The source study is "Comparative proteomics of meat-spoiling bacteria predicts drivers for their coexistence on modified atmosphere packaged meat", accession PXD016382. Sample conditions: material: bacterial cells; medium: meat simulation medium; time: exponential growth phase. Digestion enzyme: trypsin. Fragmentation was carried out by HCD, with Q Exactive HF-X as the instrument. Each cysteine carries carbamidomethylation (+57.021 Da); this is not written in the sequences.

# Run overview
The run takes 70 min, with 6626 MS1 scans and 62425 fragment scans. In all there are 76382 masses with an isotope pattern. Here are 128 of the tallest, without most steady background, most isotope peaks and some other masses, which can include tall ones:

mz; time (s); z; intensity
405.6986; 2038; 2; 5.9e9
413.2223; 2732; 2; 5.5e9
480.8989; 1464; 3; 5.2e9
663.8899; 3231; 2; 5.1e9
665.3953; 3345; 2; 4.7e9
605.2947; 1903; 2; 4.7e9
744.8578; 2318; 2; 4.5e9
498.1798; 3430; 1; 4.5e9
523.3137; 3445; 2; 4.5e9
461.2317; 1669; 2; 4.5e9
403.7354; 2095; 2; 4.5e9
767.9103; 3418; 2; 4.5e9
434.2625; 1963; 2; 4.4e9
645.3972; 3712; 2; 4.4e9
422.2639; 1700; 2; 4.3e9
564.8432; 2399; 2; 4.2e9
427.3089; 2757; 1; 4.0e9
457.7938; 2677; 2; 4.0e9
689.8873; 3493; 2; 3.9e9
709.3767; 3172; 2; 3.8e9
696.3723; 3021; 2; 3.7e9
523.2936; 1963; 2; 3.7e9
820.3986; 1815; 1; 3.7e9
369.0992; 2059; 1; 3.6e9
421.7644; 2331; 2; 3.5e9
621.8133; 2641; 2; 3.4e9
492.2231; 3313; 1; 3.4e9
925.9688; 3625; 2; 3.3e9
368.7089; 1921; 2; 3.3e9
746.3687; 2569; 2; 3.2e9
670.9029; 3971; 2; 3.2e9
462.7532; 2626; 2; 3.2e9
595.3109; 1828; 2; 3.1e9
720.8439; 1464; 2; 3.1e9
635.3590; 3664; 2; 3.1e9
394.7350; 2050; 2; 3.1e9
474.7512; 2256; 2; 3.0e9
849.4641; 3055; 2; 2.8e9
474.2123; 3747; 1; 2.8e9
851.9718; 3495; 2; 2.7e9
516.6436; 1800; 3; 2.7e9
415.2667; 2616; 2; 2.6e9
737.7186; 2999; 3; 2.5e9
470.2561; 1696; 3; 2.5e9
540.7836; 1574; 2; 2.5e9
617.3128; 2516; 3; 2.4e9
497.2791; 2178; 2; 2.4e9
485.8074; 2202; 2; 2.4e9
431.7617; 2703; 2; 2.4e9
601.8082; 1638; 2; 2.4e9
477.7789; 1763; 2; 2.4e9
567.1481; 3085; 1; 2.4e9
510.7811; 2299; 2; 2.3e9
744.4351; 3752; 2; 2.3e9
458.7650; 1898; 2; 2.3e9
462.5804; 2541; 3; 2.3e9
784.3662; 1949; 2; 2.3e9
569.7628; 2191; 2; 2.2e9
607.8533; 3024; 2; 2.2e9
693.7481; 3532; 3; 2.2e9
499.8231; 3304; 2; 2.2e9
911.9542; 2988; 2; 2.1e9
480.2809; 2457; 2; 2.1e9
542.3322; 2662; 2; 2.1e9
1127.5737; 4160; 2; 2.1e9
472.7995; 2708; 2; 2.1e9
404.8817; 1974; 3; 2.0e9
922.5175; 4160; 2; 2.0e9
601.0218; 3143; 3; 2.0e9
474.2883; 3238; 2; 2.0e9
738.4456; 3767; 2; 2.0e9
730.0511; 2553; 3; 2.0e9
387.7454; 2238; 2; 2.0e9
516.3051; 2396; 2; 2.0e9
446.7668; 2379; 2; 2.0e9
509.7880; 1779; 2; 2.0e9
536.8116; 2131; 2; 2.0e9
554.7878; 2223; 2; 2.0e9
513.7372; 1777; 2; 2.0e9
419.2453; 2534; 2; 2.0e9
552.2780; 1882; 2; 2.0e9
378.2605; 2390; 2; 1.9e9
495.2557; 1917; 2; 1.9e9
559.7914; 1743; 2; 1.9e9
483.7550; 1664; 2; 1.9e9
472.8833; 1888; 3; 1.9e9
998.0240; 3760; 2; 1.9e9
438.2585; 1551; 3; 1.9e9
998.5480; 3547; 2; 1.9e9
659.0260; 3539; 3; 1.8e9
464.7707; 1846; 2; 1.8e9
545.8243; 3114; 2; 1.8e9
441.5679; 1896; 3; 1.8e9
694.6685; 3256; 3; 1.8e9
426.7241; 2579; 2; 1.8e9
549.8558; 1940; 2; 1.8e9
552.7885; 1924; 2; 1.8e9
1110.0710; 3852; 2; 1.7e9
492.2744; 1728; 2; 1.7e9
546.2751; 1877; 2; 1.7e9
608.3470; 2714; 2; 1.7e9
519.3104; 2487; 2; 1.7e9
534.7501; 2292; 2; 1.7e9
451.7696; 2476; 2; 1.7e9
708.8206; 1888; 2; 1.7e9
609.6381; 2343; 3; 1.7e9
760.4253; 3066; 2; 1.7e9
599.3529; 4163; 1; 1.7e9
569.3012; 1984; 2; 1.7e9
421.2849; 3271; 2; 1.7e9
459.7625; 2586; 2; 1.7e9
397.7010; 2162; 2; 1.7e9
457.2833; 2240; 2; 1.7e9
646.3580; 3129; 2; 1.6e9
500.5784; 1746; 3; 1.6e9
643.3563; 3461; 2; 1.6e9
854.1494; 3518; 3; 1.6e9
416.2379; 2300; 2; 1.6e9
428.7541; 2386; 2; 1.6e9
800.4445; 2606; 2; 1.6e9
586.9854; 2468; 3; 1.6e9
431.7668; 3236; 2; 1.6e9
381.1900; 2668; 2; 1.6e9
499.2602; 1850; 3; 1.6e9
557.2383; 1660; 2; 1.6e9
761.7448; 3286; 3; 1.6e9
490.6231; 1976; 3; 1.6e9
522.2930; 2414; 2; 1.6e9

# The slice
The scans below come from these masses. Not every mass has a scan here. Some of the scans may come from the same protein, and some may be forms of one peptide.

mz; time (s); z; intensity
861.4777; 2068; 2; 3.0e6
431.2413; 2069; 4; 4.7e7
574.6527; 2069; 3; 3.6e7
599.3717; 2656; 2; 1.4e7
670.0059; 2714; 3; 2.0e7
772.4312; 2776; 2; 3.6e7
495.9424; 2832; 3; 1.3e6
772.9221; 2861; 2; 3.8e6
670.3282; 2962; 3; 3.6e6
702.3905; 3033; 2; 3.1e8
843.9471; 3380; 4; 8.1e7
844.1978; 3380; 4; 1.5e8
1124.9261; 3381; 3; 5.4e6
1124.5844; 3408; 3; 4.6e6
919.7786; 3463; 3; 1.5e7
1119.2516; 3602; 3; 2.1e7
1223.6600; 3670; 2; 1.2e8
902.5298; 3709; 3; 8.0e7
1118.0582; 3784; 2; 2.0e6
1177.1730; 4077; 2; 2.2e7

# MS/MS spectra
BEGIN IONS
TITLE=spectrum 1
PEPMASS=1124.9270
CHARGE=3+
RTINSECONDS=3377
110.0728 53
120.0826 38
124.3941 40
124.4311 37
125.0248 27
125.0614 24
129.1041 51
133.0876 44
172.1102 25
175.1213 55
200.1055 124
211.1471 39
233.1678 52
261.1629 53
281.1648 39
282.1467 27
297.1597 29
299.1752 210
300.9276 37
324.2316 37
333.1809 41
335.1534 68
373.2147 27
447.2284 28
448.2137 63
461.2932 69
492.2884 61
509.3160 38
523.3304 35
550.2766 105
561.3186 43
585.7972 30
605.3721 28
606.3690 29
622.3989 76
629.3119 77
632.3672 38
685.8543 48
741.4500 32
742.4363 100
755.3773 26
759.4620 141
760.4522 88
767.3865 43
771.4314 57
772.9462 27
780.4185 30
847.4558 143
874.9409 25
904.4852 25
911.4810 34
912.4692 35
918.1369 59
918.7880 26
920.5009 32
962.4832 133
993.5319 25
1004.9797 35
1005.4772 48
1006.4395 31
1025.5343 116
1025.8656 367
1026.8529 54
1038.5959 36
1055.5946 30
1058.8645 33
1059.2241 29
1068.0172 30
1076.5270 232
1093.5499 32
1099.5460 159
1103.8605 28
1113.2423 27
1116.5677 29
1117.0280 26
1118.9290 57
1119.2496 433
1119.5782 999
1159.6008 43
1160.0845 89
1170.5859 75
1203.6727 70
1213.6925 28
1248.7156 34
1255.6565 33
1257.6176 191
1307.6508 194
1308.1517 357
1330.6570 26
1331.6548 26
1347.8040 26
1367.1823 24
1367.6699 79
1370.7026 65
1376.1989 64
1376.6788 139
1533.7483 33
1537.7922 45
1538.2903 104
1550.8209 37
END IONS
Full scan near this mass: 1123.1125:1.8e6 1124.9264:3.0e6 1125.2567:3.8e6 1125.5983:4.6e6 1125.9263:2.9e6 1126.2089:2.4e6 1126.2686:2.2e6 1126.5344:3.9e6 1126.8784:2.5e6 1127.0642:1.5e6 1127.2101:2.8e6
Fragment assignments: y1 +R (175.12), y2 +C (335.15), y4 +LI (561.32), y4^2 (281.16), y5 +A (632.37), y8 +SGA (847.46), y9 +D (962.48), y10 +H (1099.55), y10^2 (550.28), y11 +A (1170.59), y11^2 (585.80), y12 +S (1257.62), y12^2 (629.31), y13 +I (1370.70), y13^2 (685.85), y14^2 +Y (767.39), y19^2 (1004.98), y25^2 (1307.65), y26^2 +H (1376.20), y29^2 +PLI (1537.79), y29^3 (1025.53), b2 +QA (200.11), b3 +V (299.18), b5 +PL (509.32), b6 +I (622.40), b7 +H (759.46), b18^2 (920.50), y26-H2O^2 (1367.18), y26-NH3^2 (1367.67), b3-NH3 (282.15), b5-NH3 (492.29), b6-NH3 (605.37), b7-H2O (741.45), b7-NH3 (742.44), b10-NH3 (1038.60), b12-NH3 (1248.72), b13-NH3 (1347.80), b19-NH3^2 (993.53), a2 (172.11), prec-H2O^3 (1118.93), prec-NH3^3 (1119.25), PL internal (211.15), PQA internal (297.16), PLI internal (324.23), PLIH internal (461.29), PQAPLV internal (606.37), imm. H (110.07), y19^2 13C (1005.48), y29^3 13C (1025.87), prec-NH3^3 13C (1119.58), y25^2 13C (1308.15), y29^2 13C (1538.29)
Matches:
1. QAVPLIHPQAPLVGTGMEYISAHDSGAALICR 99%
From: DNA-directed RNA polymerase subunit beta (rpoB, A0AAW9JRT0)

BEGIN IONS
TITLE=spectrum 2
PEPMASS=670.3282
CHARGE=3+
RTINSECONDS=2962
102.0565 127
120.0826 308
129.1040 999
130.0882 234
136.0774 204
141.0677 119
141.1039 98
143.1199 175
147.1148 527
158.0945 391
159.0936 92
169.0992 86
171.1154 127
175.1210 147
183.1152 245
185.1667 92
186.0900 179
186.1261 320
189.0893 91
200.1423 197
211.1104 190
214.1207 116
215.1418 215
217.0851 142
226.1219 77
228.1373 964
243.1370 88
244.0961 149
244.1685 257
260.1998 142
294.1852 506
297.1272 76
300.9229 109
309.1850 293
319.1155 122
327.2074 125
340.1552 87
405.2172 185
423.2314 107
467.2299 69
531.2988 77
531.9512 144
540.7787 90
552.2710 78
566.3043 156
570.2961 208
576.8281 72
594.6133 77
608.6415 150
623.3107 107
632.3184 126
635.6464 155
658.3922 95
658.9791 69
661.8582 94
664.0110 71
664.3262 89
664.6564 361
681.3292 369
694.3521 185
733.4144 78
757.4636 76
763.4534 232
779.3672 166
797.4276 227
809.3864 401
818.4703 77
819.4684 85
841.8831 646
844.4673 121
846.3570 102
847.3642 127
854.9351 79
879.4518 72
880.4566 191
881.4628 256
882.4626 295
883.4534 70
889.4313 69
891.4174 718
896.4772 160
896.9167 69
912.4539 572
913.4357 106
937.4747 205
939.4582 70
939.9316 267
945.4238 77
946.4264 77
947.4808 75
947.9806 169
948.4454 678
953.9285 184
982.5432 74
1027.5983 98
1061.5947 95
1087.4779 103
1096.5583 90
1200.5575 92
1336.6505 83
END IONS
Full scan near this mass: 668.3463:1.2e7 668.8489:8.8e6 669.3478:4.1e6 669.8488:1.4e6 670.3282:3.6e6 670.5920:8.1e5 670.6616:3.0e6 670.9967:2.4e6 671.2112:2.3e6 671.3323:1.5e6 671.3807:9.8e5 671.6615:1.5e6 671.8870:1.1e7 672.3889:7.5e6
Fragment assignments: y1 +R (175.12), y3 +YE (467.23), y4 +V (566.30), y5 +D (681.33), y6^2 +K (405.22), y13^2 (797.43), y14^2 +D (854.94), y14^3 (570.30), y15^2 +N(deam) (912.45), y15^3 (608.64), y16^2 +A (947.98), y16^3 (632.32), b2 +NA (186.09), b10 (1087.48), b11 +L (1200.56), y16-NH3^2 (939.46), a2 (158.09), prec-H2O^3 (664.33), prec-NH3^3 (664.66), imm. E (102.06), imm. Y (136.08)
Matches:
1. NAN(deam)DSRVEEALKDVYER 90%
From: DNA-directed RNA polymerase subunit beta (rpoB, A0AAW9JRT0)

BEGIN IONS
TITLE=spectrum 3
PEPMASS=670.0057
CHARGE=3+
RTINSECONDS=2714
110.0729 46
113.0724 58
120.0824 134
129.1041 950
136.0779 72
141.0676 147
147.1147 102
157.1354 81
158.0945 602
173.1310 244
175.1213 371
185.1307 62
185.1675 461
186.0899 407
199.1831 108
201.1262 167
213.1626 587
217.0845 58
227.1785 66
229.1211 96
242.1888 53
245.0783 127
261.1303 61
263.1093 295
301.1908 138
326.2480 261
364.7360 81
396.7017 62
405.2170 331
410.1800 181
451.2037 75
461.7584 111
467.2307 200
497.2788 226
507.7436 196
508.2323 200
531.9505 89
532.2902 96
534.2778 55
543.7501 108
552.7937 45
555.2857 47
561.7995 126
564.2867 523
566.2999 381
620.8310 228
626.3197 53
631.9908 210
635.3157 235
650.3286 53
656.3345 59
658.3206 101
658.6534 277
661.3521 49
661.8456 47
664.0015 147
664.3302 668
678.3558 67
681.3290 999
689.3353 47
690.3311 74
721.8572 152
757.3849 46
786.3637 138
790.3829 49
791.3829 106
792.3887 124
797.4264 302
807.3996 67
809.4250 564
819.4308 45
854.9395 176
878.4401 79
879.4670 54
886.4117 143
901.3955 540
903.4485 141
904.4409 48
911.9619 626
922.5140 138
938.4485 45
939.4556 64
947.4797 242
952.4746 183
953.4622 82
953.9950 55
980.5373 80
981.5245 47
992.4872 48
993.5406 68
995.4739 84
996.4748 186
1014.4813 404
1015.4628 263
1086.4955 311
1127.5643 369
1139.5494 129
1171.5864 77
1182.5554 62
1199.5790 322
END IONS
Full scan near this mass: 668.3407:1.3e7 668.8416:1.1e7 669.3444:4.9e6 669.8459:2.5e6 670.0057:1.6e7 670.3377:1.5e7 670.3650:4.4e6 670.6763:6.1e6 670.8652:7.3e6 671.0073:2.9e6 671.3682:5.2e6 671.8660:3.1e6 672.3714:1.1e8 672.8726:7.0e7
Relative to scan 2, the neutral mass is about 0.97 Da lighter. The peaks in common include that scan's b2, y1, y3, y4, y5, y6^2, y13^2 and y14^2. Shifted by that mass, divided by the ion's charge: that scan's b10 to 1086.50, b11 to 1199.58, y15^2 to 911.96, y16^2 to 947.48, y16^3 to 631.99.
Fragment assignments: y1 +R (175.12), y3 +YE (467.23), y4 +V (566.30), y5 +D (681.33), y6 +K (809.43), y6^2 (405.22), y7 +L (922.51), y7^2 (461.76), y8 +A (993.54), y8^2 (497.28), y9^2 +E (561.80), y10^2 +E (626.32), y13^2 +SRV (797.43), y14^2 +D (854.94), y15^2 +N (911.96), y16^2 +A (947.48), y16^3 (631.99), b2 +NA (186.09), b8 (886.41), b9 +E (1015.46), b9^2 (508.23), b10 +A (1086.50), b10^2 (543.75), b11 +L (1199.58), b13^2 +KD (721.86), y6-NH3^2 (396.70), y9-H2O^2 (552.79), y15-NH3^2 (903.45), b11-NH3 (1182.56), a2 (158.09), a11 (1171.59), prec-H2O^3 (664.00), AL-CO internal (157.14), AL internal (185.13), VE-CO internal (201.13), VE internal (229.12), LK internal (242.19), imm. Y (136.08)
Matches:
1. NANDSRVEEALKDVYER 99%
From: DNA-directed RNA polymerase subunit beta (rpoB, A0AAW9JRT0)

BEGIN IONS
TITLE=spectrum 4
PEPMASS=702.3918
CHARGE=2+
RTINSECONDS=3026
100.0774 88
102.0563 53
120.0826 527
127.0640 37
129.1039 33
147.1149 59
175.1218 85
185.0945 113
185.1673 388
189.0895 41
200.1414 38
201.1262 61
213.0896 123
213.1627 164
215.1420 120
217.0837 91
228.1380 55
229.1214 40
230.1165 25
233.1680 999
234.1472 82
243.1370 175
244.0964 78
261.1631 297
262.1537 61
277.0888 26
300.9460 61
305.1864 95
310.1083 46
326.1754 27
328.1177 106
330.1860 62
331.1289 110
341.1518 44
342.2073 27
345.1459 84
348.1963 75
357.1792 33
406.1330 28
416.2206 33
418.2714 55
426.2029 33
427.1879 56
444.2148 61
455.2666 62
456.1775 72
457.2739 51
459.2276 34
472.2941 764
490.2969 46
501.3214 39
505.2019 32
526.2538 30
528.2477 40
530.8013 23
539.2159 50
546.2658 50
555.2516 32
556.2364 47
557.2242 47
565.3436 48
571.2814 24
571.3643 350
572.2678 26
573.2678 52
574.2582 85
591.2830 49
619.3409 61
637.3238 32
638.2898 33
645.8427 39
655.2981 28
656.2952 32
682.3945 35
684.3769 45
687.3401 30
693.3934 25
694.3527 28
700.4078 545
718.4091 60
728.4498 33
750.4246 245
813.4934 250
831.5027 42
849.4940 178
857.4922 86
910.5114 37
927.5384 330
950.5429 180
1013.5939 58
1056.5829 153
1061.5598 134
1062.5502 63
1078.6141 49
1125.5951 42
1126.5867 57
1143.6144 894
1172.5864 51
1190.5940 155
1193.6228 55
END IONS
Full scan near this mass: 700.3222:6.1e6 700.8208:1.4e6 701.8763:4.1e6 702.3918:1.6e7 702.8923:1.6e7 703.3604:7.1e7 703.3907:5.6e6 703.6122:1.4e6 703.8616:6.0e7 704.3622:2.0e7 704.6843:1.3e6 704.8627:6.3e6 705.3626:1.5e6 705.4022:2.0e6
Fragment assignments: y1 +R (175.12), y2 +S (262.15), y4 +PI (472.29), y5 +V (571.36), y6 +E (700.41), y7 +L (813.49), y8 +N (927.54), y9 +E (1056.58), y10 +S (1143.61), b2 +FI (261.16), b3 +S (348.20), b5 +EN (591.28), y4-NH3 (455.27), y6-H2O (682.39), y8-NH3 (910.51), y10-NH3 (1126.59), b3-H2O (330.19), b4-H2O (459.23), b5-NH3 (574.26), b6-NH3 (687.34), b10-NH3 (1125.60), a2 (233.17), SE-CO internal (189.09), NL-CO internal (200.14), IS internal (201.13), LE-CO internal (215.14), SE internal (217.08), NL internal (228.14), EV internal (229.12), LE internal (243.14), EN internal (244.10), EVP internal (326.18), SEN internal (331.13), LEV internal (342.21), ENL internal (357.18), ISEN internal (444.21), imm. E (102.06), imm. F (120.08)
Matches:
1. FISENLEVPISR 99%
From: DNA-directed RNA polymerase subunit beta (rpoB, A0AAW9JRT0)
Looks chimeric with: DPDQTVGQFLASK [z=2] - y1 (147.11), b2 (213.09), y2 (234.15), y3 (305.19), b3 (328.12), y4 (418.27), b4 (456.18), b5 (557.22), y5 (565.34), b6 (656.30), y7 (750.42), y8 (849.49), y9 (950.54)

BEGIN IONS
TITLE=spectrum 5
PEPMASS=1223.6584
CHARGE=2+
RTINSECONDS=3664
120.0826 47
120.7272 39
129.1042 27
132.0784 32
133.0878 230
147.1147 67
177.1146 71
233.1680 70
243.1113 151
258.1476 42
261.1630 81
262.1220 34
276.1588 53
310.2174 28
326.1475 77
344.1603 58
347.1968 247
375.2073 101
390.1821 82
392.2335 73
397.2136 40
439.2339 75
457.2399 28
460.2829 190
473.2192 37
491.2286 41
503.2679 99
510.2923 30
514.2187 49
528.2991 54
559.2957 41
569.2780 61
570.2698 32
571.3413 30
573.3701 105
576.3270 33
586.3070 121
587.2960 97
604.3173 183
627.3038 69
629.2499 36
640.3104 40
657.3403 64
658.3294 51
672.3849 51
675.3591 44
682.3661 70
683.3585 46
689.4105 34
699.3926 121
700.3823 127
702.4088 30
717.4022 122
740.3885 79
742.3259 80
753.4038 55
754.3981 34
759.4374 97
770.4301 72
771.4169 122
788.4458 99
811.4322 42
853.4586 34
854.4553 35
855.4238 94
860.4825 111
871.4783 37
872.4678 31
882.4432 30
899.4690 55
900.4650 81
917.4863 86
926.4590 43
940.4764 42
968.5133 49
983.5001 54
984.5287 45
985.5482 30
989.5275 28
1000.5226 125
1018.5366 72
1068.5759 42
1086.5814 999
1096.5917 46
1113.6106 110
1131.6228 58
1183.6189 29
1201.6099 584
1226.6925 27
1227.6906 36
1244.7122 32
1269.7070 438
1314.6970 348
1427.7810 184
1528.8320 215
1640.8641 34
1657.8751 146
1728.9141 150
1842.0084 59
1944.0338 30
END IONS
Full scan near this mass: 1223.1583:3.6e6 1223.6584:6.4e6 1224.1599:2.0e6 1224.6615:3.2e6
Fragment assignments: y1 +K (147.11), y2 +E (276.16), y3 +A (347.20), y4 +I (460.28), y5 +I (573.37), y6 +E (702.41), y7 +G (759.44), y8 +T (860.48), y9 +E (989.53), y10 +P (1086.58), y11 +D (1201.61), y12 +I (1314.70), y13 +L (1427.78), y14 +T (1528.83), y15 +E (1657.88), y16 +A (1728.91), y17 +L (1842.01), b2 +LF (261.16), b3 +N (375.21), b4 +Q (503.27), b5 +T (604.32), b6 +L (717.40), b7 +A (788.45), b8 +E (917.49), b9 +T (1018.54), b10 +L (1131.62), b11 +I (1244.71), y1-H2O (129.10), y2-H2O (258.15), y10-H2O (1068.58), b5-H2O (586.31), b5-NH3 (587.30), b6-H2O (699.39), b6-NH3 (700.38), b7-H2O (770.43), b7-NH3 (771.42), b8-H2O (899.47), b8-NH3 (900.47), b9-H2O (1000.52), b10-H2O (1113.61), b11-H2O (1226.69), a2 (233.17), a6 (689.41), NQ internal (243.11), FN internal (262.12), NQT-H2O internal (326.15), NQT internal (344.16), FNQ internal (390.18), FNQT internal (491.23), PETGE internal (514.22), PETGEI internal (627.30), imm. F (120.08), b11-H2O 13C (1227.69)
Matches:
1. LFNQTLAETLIDPETGEIIAEK as its M+1 isotope 99%
From: DNA-directed RNA polymerase subunit beta (rpoB, A0AAW9JRT0)

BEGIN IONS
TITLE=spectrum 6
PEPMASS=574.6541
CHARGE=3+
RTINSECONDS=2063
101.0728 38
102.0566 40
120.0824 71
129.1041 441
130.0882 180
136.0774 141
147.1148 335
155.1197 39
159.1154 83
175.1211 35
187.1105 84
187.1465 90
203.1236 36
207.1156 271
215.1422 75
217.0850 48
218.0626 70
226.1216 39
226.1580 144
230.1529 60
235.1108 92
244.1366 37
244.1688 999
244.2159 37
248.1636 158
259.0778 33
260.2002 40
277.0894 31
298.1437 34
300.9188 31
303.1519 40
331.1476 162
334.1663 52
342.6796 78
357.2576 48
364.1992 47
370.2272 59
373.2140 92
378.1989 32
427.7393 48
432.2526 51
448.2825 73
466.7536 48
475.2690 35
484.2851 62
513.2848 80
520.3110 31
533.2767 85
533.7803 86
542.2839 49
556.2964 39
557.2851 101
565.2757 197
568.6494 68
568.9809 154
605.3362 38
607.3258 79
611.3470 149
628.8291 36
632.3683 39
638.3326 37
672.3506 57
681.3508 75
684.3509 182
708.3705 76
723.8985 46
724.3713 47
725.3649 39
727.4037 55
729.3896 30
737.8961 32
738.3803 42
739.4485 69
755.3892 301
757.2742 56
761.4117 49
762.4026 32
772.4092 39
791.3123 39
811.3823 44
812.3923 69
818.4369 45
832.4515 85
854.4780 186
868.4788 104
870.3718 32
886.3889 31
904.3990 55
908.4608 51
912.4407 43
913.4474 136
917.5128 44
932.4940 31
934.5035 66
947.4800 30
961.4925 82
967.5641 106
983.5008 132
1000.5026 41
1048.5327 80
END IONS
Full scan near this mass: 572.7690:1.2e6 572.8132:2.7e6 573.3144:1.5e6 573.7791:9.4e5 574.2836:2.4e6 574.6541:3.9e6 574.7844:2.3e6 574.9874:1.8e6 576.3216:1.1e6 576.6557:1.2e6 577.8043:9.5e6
Fragment assignments: y1 +K (147.11), y2 +T (248.16), y4 +SI (448.28), y5 +Y (611.35), y6 +K (739.45), y6^2 (370.23), y7 +D (854.48), y7^2 (427.74), y8 +L (967.56), y8^2 (484.29), y11^2 +NGA (605.34), b4 (513.28), b6 +NG (684.35), b6^2 (342.68), b7 +A (755.39), b7^2 (378.20), b8 +L (868.48), b9 +D (983.50), b10^2 +K (556.30), b12^2 +YS (681.35), b13^2 +I (737.90), y1-H2O (129.10), y1-NH3 (130.09), y2-H2O (230.15), b6-NH3^2 (334.17), b11-H2O^2 (628.83), b12-H2O^2 (672.35), b13-NH3^2 (729.39), prec-H2O^3 (568.65), prec-NH3^3 (568.98), imm. Q (101.07), imm. Y (136.08)
Matches:
1. IRQDNGALDKYSITK 99%
From: DNA-directed RNA polymerase subunit beta (rpoB, A0AAW9JRT0)

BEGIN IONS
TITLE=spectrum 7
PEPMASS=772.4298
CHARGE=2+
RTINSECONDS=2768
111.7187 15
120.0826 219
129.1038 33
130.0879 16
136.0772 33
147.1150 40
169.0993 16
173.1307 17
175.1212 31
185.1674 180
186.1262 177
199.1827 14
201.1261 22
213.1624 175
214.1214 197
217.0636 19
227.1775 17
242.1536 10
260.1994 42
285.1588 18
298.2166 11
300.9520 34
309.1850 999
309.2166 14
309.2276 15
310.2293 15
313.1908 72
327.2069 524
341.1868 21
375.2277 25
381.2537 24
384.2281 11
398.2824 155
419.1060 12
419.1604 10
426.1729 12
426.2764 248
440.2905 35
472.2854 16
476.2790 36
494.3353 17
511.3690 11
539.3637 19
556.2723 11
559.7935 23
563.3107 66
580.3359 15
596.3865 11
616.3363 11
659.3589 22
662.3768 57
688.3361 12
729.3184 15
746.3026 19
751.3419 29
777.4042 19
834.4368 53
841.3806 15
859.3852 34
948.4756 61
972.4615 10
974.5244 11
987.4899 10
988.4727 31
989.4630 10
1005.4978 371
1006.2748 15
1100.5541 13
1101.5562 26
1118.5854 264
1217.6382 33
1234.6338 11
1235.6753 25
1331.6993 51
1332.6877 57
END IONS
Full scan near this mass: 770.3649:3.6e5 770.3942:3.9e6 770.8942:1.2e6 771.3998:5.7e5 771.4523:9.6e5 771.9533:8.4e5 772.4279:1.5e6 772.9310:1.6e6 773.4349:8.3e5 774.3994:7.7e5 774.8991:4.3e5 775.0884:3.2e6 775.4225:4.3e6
Fragment assignments: y1 +K (147.12), y2 +I (260.20), y3 +D (375.23), y4 +T (476.28), y5 +S (563.31), y6 +V (662.38), y7 +D (777.40), y8 +G (834.44), y9 +N (948.48), y10 +G (1005.50), y11 +I (1118.59), y11^2 (559.79), y12 +V (1217.64), y13 +N (1331.70), b2 +IV (213.16), b3 +N (327.21), b4 +V (426.28), b5 +I (539.36), b6 +G (596.39), y1-H2O (129.10), y1-NH3 (130.09), y10-H2O (987.49), y10-NH3 (988.47), y11-H2O (1100.55), y11-NH3 (1101.56), a2 (185.17), a4 (398.28), a5 (511.37), VN-CO internal (186.13), VN internal (214.12), IGN internal (285.16), VNV internal (313.19), NVIG internal (384.23)
Matches:
1. IVNVIGNGDVSTDIK 99%
From: DNA-directed RNA polymerase subunit beta (rpoB, A0AAW9JRT0)

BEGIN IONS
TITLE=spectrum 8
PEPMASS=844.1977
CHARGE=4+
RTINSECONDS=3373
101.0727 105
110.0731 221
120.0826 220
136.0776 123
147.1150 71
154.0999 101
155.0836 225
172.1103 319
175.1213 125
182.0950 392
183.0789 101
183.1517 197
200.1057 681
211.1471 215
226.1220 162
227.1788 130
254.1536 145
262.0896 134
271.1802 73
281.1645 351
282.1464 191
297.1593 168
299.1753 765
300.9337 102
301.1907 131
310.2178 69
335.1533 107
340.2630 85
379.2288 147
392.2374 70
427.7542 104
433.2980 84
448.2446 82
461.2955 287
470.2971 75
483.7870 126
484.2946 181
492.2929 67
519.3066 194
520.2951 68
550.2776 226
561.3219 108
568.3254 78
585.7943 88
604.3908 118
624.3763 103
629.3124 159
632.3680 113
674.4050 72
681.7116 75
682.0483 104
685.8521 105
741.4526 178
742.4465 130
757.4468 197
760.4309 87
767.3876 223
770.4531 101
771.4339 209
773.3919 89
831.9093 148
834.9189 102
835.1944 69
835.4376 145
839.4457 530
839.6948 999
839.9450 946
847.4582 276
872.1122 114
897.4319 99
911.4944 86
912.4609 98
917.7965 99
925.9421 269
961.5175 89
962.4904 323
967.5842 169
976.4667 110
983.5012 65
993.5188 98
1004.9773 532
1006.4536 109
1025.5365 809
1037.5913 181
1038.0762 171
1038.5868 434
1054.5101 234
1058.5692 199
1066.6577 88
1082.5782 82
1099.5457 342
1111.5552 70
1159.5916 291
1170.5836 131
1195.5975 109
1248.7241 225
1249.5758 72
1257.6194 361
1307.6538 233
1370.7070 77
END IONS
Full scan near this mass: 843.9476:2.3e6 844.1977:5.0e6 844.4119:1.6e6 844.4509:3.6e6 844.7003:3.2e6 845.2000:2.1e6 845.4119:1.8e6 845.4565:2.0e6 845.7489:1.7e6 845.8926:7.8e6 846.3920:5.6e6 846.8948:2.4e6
Fragment assignments: y1 +R (175.12), y2 +C (335.15), y3 +I (448.24), y4 +L (561.32), y4^2 (281.16), y5 +A (632.37), y7 +GA (760.43), y8 +S (847.46), y9 +D (962.49), y10 +H (1099.55), y10^2 (550.28), y11 +A (1170.58), y11^2 (585.79), y12 +S (1257.62), y12^2 (629.31), y13 +I (1370.71), y13^2 (685.85), y14^2 +Y (767.39), y15^2 +E (831.91), y16^2 +M (897.43), y17^2 +G (925.94), y18^2 +T (976.47), y19^2 +G (1004.98), y20^2 +V (1054.51), y22^2 +PL (1159.59), y22^3 (773.39), y25^2 +PQA (1307.65), y25^3 (872.11), y26^3 +H (917.80), y29^3 +PLI (1025.54), b2 +QA (200.11), b3 +V (299.18), b20^2 (1058.57), b2-H2O (182.10), b2-NH3 (183.08), b3-NH3 (282.15), b5-NH3 (492.29), b6-H2O (604.39), b7-H2O (741.45), b9-H2O^2 (483.79), b10-H2O (1037.59), b10-NH3 (1038.59), b10-H2O^2 (519.31), b11-NH3^2 (568.33), b12-NH3 (1248.72), b12-H2O^2 (624.38), b13-NH3^2 (674.41), b18-H2O^2 (911.49), b19-NH3^2 (993.52), a1 (101.07), a2 (172.11), a3 (271.18), prec-H2O^4 (839.45), prec-NH3^4 (839.69), PL-CO internal (183.15), PL internal (211.15), PQ internal (226.12), LI internal (227.18), PQA internal (297.16), VPL internal (310.22), PLIH internal (461.30), imm. H (110.07), imm. Y (136.08), prec-NH3^4 13C (839.95)
Matches:
1. QAVPLIHPQAPLVGTGMEYISAHDSGAALICR as its M+1 isotope 99%
From: DNA-directed RNA polymerase subunit beta (rpoB, A0AAW9JRT0)

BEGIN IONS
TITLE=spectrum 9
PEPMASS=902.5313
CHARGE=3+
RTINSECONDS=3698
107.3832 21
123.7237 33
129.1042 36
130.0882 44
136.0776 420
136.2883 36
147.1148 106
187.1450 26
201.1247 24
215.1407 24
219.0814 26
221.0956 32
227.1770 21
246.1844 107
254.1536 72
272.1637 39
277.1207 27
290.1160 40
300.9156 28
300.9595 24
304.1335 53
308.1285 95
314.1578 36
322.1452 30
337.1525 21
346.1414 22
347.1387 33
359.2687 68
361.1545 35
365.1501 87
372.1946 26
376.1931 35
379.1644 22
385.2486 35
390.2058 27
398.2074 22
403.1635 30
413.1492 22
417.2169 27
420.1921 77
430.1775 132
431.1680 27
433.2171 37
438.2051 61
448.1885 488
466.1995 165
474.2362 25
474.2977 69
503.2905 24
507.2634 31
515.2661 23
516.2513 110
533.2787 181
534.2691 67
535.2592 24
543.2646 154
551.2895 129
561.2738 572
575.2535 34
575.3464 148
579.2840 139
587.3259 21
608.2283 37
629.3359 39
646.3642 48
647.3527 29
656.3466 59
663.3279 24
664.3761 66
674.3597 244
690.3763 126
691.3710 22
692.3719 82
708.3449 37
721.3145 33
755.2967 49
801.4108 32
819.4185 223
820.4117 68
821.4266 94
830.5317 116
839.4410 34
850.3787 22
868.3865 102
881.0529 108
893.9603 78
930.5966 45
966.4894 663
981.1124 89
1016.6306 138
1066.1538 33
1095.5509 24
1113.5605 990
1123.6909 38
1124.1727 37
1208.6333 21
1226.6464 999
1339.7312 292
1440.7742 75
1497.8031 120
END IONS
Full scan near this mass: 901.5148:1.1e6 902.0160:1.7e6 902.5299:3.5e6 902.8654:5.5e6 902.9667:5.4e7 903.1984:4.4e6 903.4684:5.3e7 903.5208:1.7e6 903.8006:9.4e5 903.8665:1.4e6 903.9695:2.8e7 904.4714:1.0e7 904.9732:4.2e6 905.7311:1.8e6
Fragment assignments: y1 +K (147.11), y15^2 (830.53), y16^2 +T (881.05), y17^2 +V (930.60), y18^2 +T (981.11), y19^2 +A (1016.63), y20^2 +V (1066.15), y21^2 +D (1123.69), b2 +MS (219.08), b5 +IQD (575.25), y1-H2O (129.10), y1-NH3 (130.09), y4-NH3 (385.25), b3-H2O (314.16)
Matches:
1. MSIQDVATVTPQQLINIRPVVAAIK 90%
From: DNA-directed RNA polymerase subunit beta (rpoB, A0AAW9JRT0)
Looks chimeric with: SGYGTILFFEDTDIVK [z=2] - y2 (246.18), b3 (308.13), y3 (359.27), b4 (365.15), b5 (466.20), y4 (474.30), y5 (575.35), b6 (579.28), y6 (690.38), b7 (692.37), y7 (819.42), b8 (839.44), y8 (966.49), y9 (1113.56), y10 (1226.65), y11 (1339.73), y12 (1440.77), y13 (1497.80)

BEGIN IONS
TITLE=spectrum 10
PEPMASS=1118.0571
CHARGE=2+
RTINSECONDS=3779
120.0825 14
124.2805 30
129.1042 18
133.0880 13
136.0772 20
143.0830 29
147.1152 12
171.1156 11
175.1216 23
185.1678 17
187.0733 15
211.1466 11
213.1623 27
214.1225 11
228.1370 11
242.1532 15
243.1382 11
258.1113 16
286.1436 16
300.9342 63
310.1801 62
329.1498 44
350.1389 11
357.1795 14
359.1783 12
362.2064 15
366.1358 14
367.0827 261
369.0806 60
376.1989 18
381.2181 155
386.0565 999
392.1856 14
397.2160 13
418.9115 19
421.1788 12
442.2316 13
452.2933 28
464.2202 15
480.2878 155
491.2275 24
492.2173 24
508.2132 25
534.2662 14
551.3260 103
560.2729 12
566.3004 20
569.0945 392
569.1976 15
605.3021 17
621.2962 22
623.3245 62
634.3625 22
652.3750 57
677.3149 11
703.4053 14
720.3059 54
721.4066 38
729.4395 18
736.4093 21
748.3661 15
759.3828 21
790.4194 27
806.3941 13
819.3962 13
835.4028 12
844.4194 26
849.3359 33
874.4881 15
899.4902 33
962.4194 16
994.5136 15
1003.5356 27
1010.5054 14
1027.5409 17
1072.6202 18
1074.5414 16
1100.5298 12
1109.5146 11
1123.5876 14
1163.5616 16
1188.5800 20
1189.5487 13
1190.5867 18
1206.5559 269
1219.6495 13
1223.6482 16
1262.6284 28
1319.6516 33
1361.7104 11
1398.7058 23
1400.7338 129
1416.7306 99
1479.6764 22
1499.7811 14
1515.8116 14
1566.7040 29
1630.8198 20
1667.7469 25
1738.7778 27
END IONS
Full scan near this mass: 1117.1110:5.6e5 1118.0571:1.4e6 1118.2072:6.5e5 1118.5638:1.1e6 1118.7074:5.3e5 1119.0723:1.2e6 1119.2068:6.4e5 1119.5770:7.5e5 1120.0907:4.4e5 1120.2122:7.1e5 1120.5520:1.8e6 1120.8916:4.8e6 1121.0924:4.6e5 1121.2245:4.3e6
Fragment assignments: y1 +R (175.12), y3 +SN (376.20), y4 +D (491.23), y6 +ND (720.31), y7 +E (849.34), y8 +L (962.42), y9 +F (1109.51), y10 +P (1206.56), y11 +I (1319.65), y12 +C (1479.68), y13 +S (1566.70), y14 +T (1667.75), y15 +A (1738.78), b2 +QV (228.14), b14 (1515.81), y3-NH3 (359.18), b3-NH3 (310.18), b4-NH3 (381.22), b5-NH3 (480.29), b6-NH3 (551.33), b7-NH3 (652.38), AVA internal (242.15), LEN internal (357.18), imm. F (120.08)
Matches:
1. QVVAVATSCIPFLENDDSNR 99%
From: DNA-directed RNA polymerase subunit beta (rpoB, A0AAW9JRT0)

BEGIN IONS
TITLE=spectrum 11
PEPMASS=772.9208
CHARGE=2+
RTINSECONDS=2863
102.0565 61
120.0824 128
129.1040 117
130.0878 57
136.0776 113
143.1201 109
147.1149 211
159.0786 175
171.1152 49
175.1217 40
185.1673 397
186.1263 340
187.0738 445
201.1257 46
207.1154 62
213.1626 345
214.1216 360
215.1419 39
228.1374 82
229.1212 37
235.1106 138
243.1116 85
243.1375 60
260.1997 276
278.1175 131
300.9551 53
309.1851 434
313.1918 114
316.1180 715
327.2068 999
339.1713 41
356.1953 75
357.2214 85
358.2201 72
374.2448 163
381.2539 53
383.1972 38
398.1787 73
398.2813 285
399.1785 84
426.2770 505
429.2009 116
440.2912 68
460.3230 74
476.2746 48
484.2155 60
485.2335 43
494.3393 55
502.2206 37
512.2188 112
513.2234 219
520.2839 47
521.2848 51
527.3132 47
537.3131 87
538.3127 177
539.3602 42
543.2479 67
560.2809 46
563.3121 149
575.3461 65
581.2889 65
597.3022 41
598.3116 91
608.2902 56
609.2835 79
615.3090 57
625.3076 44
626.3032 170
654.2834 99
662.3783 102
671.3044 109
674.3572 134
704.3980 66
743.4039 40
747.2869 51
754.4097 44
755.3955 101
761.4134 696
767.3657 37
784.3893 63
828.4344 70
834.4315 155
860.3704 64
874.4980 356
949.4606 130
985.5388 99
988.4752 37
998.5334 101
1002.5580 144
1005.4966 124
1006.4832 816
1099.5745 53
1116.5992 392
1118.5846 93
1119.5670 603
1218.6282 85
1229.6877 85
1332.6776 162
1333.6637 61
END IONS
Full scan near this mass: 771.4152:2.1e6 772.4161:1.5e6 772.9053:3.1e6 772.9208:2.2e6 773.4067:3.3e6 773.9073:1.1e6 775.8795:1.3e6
Compared with scan 7, this peptide measures about 0.98 Da heavier. The peaks in common include that scan's b4, b5, y1, y2, y4, y5, y6 and y8. Shifted by that mass, divided by the ion's charge: scan 7's y9 to 949.46, y10 to 1006.48, y11 to 1119.57, y11^2 to 560.28, y12 to 1218.63.
Fragment assignments: y1 +K (147.11), y2 +I (260.20), y4 +TD (476.27), y5 +S (563.31), y6 +V (662.38), y8 +GD (834.43), y9 +N(deam) (949.46), y10 +G (1006.48), y11 +I (1119.57), y11^2 (560.28), y12 +V (1218.63), y13 +N (1332.68), b2 +IV (213.16), b3 +N (327.21), b4 +V (426.28), b5 +I (539.36), y1-H2O (129.10), y1-NH3 (130.09), y3-H2O (357.22), y10-H2O (988.48), a2 (185.17), a4 (398.28), VNV internal (313.19)
Matches:
1. IVNVIGN(deam)GDVSTDIK 99%
From: DNA-directed RNA polymerase subunit beta (rpoB, A0AAW9JRT0)

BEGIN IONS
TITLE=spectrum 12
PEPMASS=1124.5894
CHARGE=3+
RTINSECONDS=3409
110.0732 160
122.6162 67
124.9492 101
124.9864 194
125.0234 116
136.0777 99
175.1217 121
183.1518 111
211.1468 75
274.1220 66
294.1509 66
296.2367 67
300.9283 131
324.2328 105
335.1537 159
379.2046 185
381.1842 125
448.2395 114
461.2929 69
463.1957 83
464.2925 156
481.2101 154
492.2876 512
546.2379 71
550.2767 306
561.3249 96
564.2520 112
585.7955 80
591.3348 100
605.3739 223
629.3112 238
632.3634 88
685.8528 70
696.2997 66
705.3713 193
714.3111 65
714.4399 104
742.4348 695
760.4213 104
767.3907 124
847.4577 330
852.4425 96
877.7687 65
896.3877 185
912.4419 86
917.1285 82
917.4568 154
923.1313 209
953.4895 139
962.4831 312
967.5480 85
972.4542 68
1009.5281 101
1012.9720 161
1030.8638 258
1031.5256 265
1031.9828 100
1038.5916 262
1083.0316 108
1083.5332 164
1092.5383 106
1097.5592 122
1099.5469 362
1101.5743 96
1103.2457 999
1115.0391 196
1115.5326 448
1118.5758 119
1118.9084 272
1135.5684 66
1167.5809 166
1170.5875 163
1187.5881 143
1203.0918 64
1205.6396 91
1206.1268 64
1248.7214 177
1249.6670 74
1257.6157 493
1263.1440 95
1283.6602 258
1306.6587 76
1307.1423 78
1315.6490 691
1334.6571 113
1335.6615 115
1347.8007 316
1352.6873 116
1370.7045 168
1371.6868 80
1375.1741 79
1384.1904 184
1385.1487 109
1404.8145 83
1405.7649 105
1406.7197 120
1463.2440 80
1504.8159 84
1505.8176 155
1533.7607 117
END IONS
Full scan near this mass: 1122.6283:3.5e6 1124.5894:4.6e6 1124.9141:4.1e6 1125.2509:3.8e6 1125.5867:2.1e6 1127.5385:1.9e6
Against scan 1, the neutral mass is about 1.01 Da lighter. Shared peaks include scan 1's y10^2, y11, y11^2, y12, y12^2, y13, y13^2 and y14^2.
Fragment assignments: y1 +R (175.12), y2 +C (335.15), y3 +I (448.24), y4 +L (561.32), y5 +A (632.36), y7 +GA (760.42), y8 +S (847.46), y9 +D (962.48), y10 +H (1099.55), y10^2 (550.28), y11 +A (1170.59), y11^2 (585.80), y12 +S (1257.62), y12^2 (629.31), y13 +I (1370.70), y13^2 (685.85), y14 +Y (1533.76), y14^2 (767.39), y19^2 (1012.97), y22^2 +PLV (1167.58), y23^2 +A (1203.09), y25^2 +PQ (1315.65), y26^2 +H (1384.19), y29^3 +PLI (1030.86), b4 (379.20), b5 +L (492.29), b6 +I (605.37), b7 +H (742.43), b9 +PQ (967.55), b10 +A (1038.59), b12 +PL (1248.72), b13 +V (1347.80), b14 +G (1404.81), b21^2 (1101.57), b23^2 +AH (1205.64), b24^2 +D (1263.14), b25^2 +S (1306.66), y13-H2O (1352.69), y25-CH4SO^2 (1283.66), y25-NH3^2 (1307.14), y26-H2O^2 (1375.17), a5 (464.29), a7 (714.44), prec-CH4SO^3 (1103.25), prec-H2O^3 (1118.58), prec-NH3^3 (1118.91), PL-CO internal (183.15), PL internal (211.15), PLI internal (324.23), PLIH internal (461.29), imm. H (110.07), imm. Y (136.08)
Matches:
1. (pyro)-QAVPLIHPQAPLVGTGM(ox)EYISAHDSGAALICR 90%
From: DNA-directed RNA polymerase subunit beta (rpoB, A0AAW9JRT0)

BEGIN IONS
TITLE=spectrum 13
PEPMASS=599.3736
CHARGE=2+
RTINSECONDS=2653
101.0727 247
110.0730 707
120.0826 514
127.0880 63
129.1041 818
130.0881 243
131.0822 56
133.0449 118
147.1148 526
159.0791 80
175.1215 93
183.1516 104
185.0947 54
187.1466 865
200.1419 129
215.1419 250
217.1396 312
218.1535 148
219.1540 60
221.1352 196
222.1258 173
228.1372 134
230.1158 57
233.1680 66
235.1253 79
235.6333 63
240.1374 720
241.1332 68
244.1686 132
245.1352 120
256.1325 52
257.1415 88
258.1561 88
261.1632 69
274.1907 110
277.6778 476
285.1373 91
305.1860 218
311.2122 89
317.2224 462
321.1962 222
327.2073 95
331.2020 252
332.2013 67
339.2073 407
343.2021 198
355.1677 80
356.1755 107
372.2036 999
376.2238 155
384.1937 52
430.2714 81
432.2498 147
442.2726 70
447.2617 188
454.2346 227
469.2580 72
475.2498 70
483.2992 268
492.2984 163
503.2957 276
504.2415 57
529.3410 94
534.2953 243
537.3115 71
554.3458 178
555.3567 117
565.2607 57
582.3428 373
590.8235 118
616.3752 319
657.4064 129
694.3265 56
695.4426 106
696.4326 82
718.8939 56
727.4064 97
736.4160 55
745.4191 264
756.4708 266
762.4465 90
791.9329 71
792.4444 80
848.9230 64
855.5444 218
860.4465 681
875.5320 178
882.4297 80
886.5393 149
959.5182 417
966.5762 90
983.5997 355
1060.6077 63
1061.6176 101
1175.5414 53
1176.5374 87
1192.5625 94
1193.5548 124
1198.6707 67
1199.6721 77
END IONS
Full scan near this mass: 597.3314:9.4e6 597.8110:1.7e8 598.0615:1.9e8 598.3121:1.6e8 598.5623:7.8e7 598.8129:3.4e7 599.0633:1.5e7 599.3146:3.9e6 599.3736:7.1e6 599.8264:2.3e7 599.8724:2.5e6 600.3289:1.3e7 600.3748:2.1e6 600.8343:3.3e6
Fragment assignments: y1 +K (147.11), y2 +P (244.17), y3 +S (331.20), y4 +V (430.27), y5 +V (529.34), y6 +Q (657.41), y7 +V (756.47), y8 +V (855.54), y9 +Q (983.60), b2 +TI (215.14), b3 +Q (343.20), b4 +V (442.27), y1-H2O (129.10), y1-NH3 (130.09), y9-NH3 (966.58), y9-H2O^2 (483.30), a2 (187.15), QVV internal (327.21), imm. Q (101.07)
Matches:
1. TIQVVQVVSPK 99%
From: DNA-directed RNA polymerase subunit beta (rpoB, A0AAW9JRT0)

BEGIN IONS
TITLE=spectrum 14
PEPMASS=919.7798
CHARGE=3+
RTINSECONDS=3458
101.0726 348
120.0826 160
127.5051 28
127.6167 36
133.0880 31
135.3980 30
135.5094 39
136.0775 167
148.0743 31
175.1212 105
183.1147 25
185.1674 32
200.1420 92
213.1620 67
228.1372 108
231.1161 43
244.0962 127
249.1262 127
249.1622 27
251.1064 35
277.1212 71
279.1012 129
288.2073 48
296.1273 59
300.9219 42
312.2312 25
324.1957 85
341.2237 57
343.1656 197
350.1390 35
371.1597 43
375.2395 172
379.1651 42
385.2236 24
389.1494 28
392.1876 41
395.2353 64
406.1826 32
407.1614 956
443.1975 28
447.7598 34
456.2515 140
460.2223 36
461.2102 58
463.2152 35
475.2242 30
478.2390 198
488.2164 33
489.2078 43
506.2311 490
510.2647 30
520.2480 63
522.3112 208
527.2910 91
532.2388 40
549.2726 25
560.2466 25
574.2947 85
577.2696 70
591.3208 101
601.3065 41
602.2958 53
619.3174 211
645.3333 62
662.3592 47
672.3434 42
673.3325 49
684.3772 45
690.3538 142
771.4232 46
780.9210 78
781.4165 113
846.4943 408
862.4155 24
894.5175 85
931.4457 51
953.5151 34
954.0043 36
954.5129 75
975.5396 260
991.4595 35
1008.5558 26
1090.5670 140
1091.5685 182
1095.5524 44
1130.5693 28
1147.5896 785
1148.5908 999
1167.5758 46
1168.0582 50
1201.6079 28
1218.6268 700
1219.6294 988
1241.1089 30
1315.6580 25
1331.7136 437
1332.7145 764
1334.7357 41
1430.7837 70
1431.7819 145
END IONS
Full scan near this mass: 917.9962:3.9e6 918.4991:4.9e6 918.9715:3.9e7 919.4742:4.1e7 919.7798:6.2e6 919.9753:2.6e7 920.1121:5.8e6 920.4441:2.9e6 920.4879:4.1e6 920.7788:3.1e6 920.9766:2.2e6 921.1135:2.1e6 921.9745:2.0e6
Fragment assignments: y3 +THK (385.22), y6 +GEL (684.38), y8 +PL (894.52), y8^2 (447.76), y9 +N (1008.56), y16^2 (931.45), y19^2 +SQL (1095.55), y21^2 +GS (1167.58), y22^2 +F (1241.11), b2 +EF (277.12), b3-H2O (406.18), a2 (249.13), imm. Q (101.07), imm. F (120.08)
Matches:
1. EFFGSSQLSQFM(ox)DQTNPLGELTHK 90%
From: DNA-directed RNA polymerase subunit beta (rpoB, A0AAW9JRT0)
Looks chimeric with: YDQVLAGDEPNIFSLR [z=2] - y1 (175.12), b2 (279.10), y2 (288.21), y3 (375.24), b3 (407.16), b4 (506.23), y4 (522.31), b5 (619.32), b6 (690.35), y7 (846.49), y8 (975.54), y9 (1090.57), y10 (1147.59), y11 (1218.63), y12 (1331.71), y13 (1430.78)

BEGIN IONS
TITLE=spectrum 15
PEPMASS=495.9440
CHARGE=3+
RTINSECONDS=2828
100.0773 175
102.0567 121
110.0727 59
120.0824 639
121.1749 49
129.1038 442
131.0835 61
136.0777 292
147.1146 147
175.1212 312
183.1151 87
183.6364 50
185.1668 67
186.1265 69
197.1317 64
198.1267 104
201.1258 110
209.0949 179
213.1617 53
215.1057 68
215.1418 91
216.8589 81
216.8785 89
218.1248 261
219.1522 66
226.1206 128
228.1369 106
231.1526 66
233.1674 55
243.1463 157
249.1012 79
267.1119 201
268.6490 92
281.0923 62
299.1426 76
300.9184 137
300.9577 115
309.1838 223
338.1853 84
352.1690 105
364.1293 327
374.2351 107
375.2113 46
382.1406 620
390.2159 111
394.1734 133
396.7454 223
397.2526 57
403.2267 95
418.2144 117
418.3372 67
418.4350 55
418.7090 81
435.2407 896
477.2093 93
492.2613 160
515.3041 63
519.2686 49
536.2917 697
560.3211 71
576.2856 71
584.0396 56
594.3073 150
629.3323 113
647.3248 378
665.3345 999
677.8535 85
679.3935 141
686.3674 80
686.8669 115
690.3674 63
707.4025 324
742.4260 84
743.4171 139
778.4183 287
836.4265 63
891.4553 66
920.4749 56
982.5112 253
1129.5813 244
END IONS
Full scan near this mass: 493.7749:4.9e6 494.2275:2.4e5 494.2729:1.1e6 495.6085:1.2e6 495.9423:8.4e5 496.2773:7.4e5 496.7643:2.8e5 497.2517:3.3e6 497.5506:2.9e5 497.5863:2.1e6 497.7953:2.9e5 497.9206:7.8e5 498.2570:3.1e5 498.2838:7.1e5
Fragment assignments: y1 +R (175.12), y2 +Y (338.19), y3 +P (435.24), y3^2 (218.12), y4 +T (536.29), y4^2 (268.65), y5 +E (665.33), y6 +I (778.42), y8 +GF (982.51), y9 +F (1129.58), y11^2 +NK (686.37), b2 +IN (228.14), b5 +KFG (560.32), b6 +F (707.40), y3-NH3 (418.21), y4-NH3 (519.27), y5-H2O (647.32), y11-NH3^2 (677.85), b6-NH3 (690.37), NK internal (243.15), FGF internal (352.17), NKF internal (390.22), imm. E (102.06), imm. F (120.08), imm. Y (136.08), y11^2 13C (686.87)
Matches:
1. INKFGFIETPYR as its M+1 isotope 99%
From: DNA-directed RNA polymerase subunit beta (rpoB, A0AAW9JRT0)

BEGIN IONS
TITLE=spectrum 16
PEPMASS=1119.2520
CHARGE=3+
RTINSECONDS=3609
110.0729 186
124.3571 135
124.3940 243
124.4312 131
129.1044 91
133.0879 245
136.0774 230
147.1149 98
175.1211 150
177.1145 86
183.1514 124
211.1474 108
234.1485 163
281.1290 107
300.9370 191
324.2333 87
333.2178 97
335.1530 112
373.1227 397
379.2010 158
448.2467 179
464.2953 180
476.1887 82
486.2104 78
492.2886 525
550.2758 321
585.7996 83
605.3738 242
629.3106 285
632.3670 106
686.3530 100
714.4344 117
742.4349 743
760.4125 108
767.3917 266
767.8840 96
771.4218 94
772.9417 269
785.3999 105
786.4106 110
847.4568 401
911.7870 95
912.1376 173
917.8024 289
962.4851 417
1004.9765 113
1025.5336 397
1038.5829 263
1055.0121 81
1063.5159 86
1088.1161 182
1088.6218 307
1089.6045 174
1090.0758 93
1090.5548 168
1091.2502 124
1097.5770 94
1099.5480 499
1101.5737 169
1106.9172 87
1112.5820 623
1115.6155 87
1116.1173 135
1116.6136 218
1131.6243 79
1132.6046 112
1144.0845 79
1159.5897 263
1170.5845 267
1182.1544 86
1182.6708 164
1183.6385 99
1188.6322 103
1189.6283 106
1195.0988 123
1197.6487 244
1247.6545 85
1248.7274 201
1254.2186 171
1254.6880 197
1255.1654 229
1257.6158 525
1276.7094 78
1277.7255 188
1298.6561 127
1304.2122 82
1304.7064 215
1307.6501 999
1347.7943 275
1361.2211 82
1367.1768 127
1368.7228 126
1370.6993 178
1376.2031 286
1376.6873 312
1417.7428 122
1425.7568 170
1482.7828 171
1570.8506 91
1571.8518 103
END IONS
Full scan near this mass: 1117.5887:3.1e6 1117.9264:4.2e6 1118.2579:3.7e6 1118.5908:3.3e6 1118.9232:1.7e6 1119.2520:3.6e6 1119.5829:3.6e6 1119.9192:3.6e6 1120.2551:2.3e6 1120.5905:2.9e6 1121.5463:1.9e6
Relative to scan 12, the neutral mass is about 16.01 Da lighter. The peaks in common include that scan's y10, y10^2, y11, y11^2, y12, y12^2, y13 and y14^2. Moved by the same mass, divided by the ion's charge: scan 12's b25^2 to 1298.66, y19^2 to 1004.98, y22^2 to 1159.59, y23^2 to 1195.10, y25^2 to 1307.65.
Fragment assignments: y1 +R (175.12), y2 +C (335.15), y5 +ALI (632.37), y8 +SGA (847.46), y9 +D (962.49), y10 +H (1099.55), y10^2 (550.28), y11 +A (1170.58), y11^2 (585.80), y12 +S (1257.62), y12^2 (629.31), y13 +I (1370.70), y14^2 +Y (767.39), y19^2 (1004.98), y22^2 +PLV (1159.59), y23^2 +A (1195.10), y25^2 +PQ (1307.65), y29^3 (1025.53), b4 (379.20), b5 +L (492.29), b6 +I (605.37), b7 +H (742.43), b10 +PQA (1038.58), b12 +PL (1248.73), b13 +V (1347.79), b25^2 (1298.66), y26-H2O^2 (1367.18), b16-H2O^2 (772.94), b23-H2O^2 (1188.63), a5 (464.30), a7 (714.43), PL-CO internal (183.15), PL internal (211.15), PLI internal (324.23), imm. H (110.07), imm. Y (136.08)
Matches:
1. (pyro)-QAVPLIHPQAPLVGTGMEYISAHDSGAALICR 99%
From: DNA-directed RNA polymerase subunit beta (rpoB, A0AAW9JRT0)

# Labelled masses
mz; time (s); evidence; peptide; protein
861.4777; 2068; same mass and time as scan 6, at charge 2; IRQDNGALDKYSITK; rpoB
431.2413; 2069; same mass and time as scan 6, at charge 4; IRQDNGALDKYSITK; rpoB
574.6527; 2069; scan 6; IRQDNGALDKYSITK; rpoB
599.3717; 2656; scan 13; TIQVVQVVSPK; rpoB
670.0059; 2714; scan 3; NANDSRVEEALKDVYER; rpoB
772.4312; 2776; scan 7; IVNVIGNGDVSTDIK; rpoB
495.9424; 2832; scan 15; INKFGFIETPYR as its M+1 isotope; rpoB
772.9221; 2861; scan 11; IVNVIGN(deam)GDVSTDIK; rpoB
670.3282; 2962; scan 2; NAN(deam)DSRVEEALKDVYER; rpoB
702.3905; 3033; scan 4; FISENLEVPISR; rpoB
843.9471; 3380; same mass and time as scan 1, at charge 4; QAVPLIHPQAPLVGTGMEYISAHDSGAALICR; rpoB
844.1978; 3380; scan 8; QAVPLIHPQAPLVGTGMEYISAHDSGAALICR as its M+1 isotope; rpoB
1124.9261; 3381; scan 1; QAVPLIHPQAPLVGTGMEYISAHDSGAALICR; rpoB
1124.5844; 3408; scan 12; (pyro)-QAVPLIHPQAPLVGTGM(ox)EYISAHDSGAALICR; rpoB
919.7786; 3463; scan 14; EFFGSSQLSQFM(ox)DQTNPLGELTHK; rpoB
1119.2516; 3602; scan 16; (pyro)-QAVPLIHPQAPLVGTGMEYISAHDSGAALICR; rpoB
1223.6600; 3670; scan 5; LFNQTLAETLIDPETGEIIAEK as its M+1 isotope; rpoB
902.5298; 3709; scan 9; MSIQDVATVTPQQLINIRPVVAAIK; rpoB
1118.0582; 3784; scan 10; QVVAVATSCIPFLENDDSNR; rpoB
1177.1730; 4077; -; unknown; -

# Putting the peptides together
- Scans 1, 2, 3, 4, 5, 6, 7, 8, 9, 10, 11, 12, 13, 14, 15 and 16: 11 peptides of DNA-directed RNA polymerase subunit beta (rpoB, A0AAW9JRT0). These scans cover residues 231-247, 293-314, 352-362, 367-381, 442-490, 544-555, 603-614, 624-643, 653-684 and 699-713 of its 1193 residues.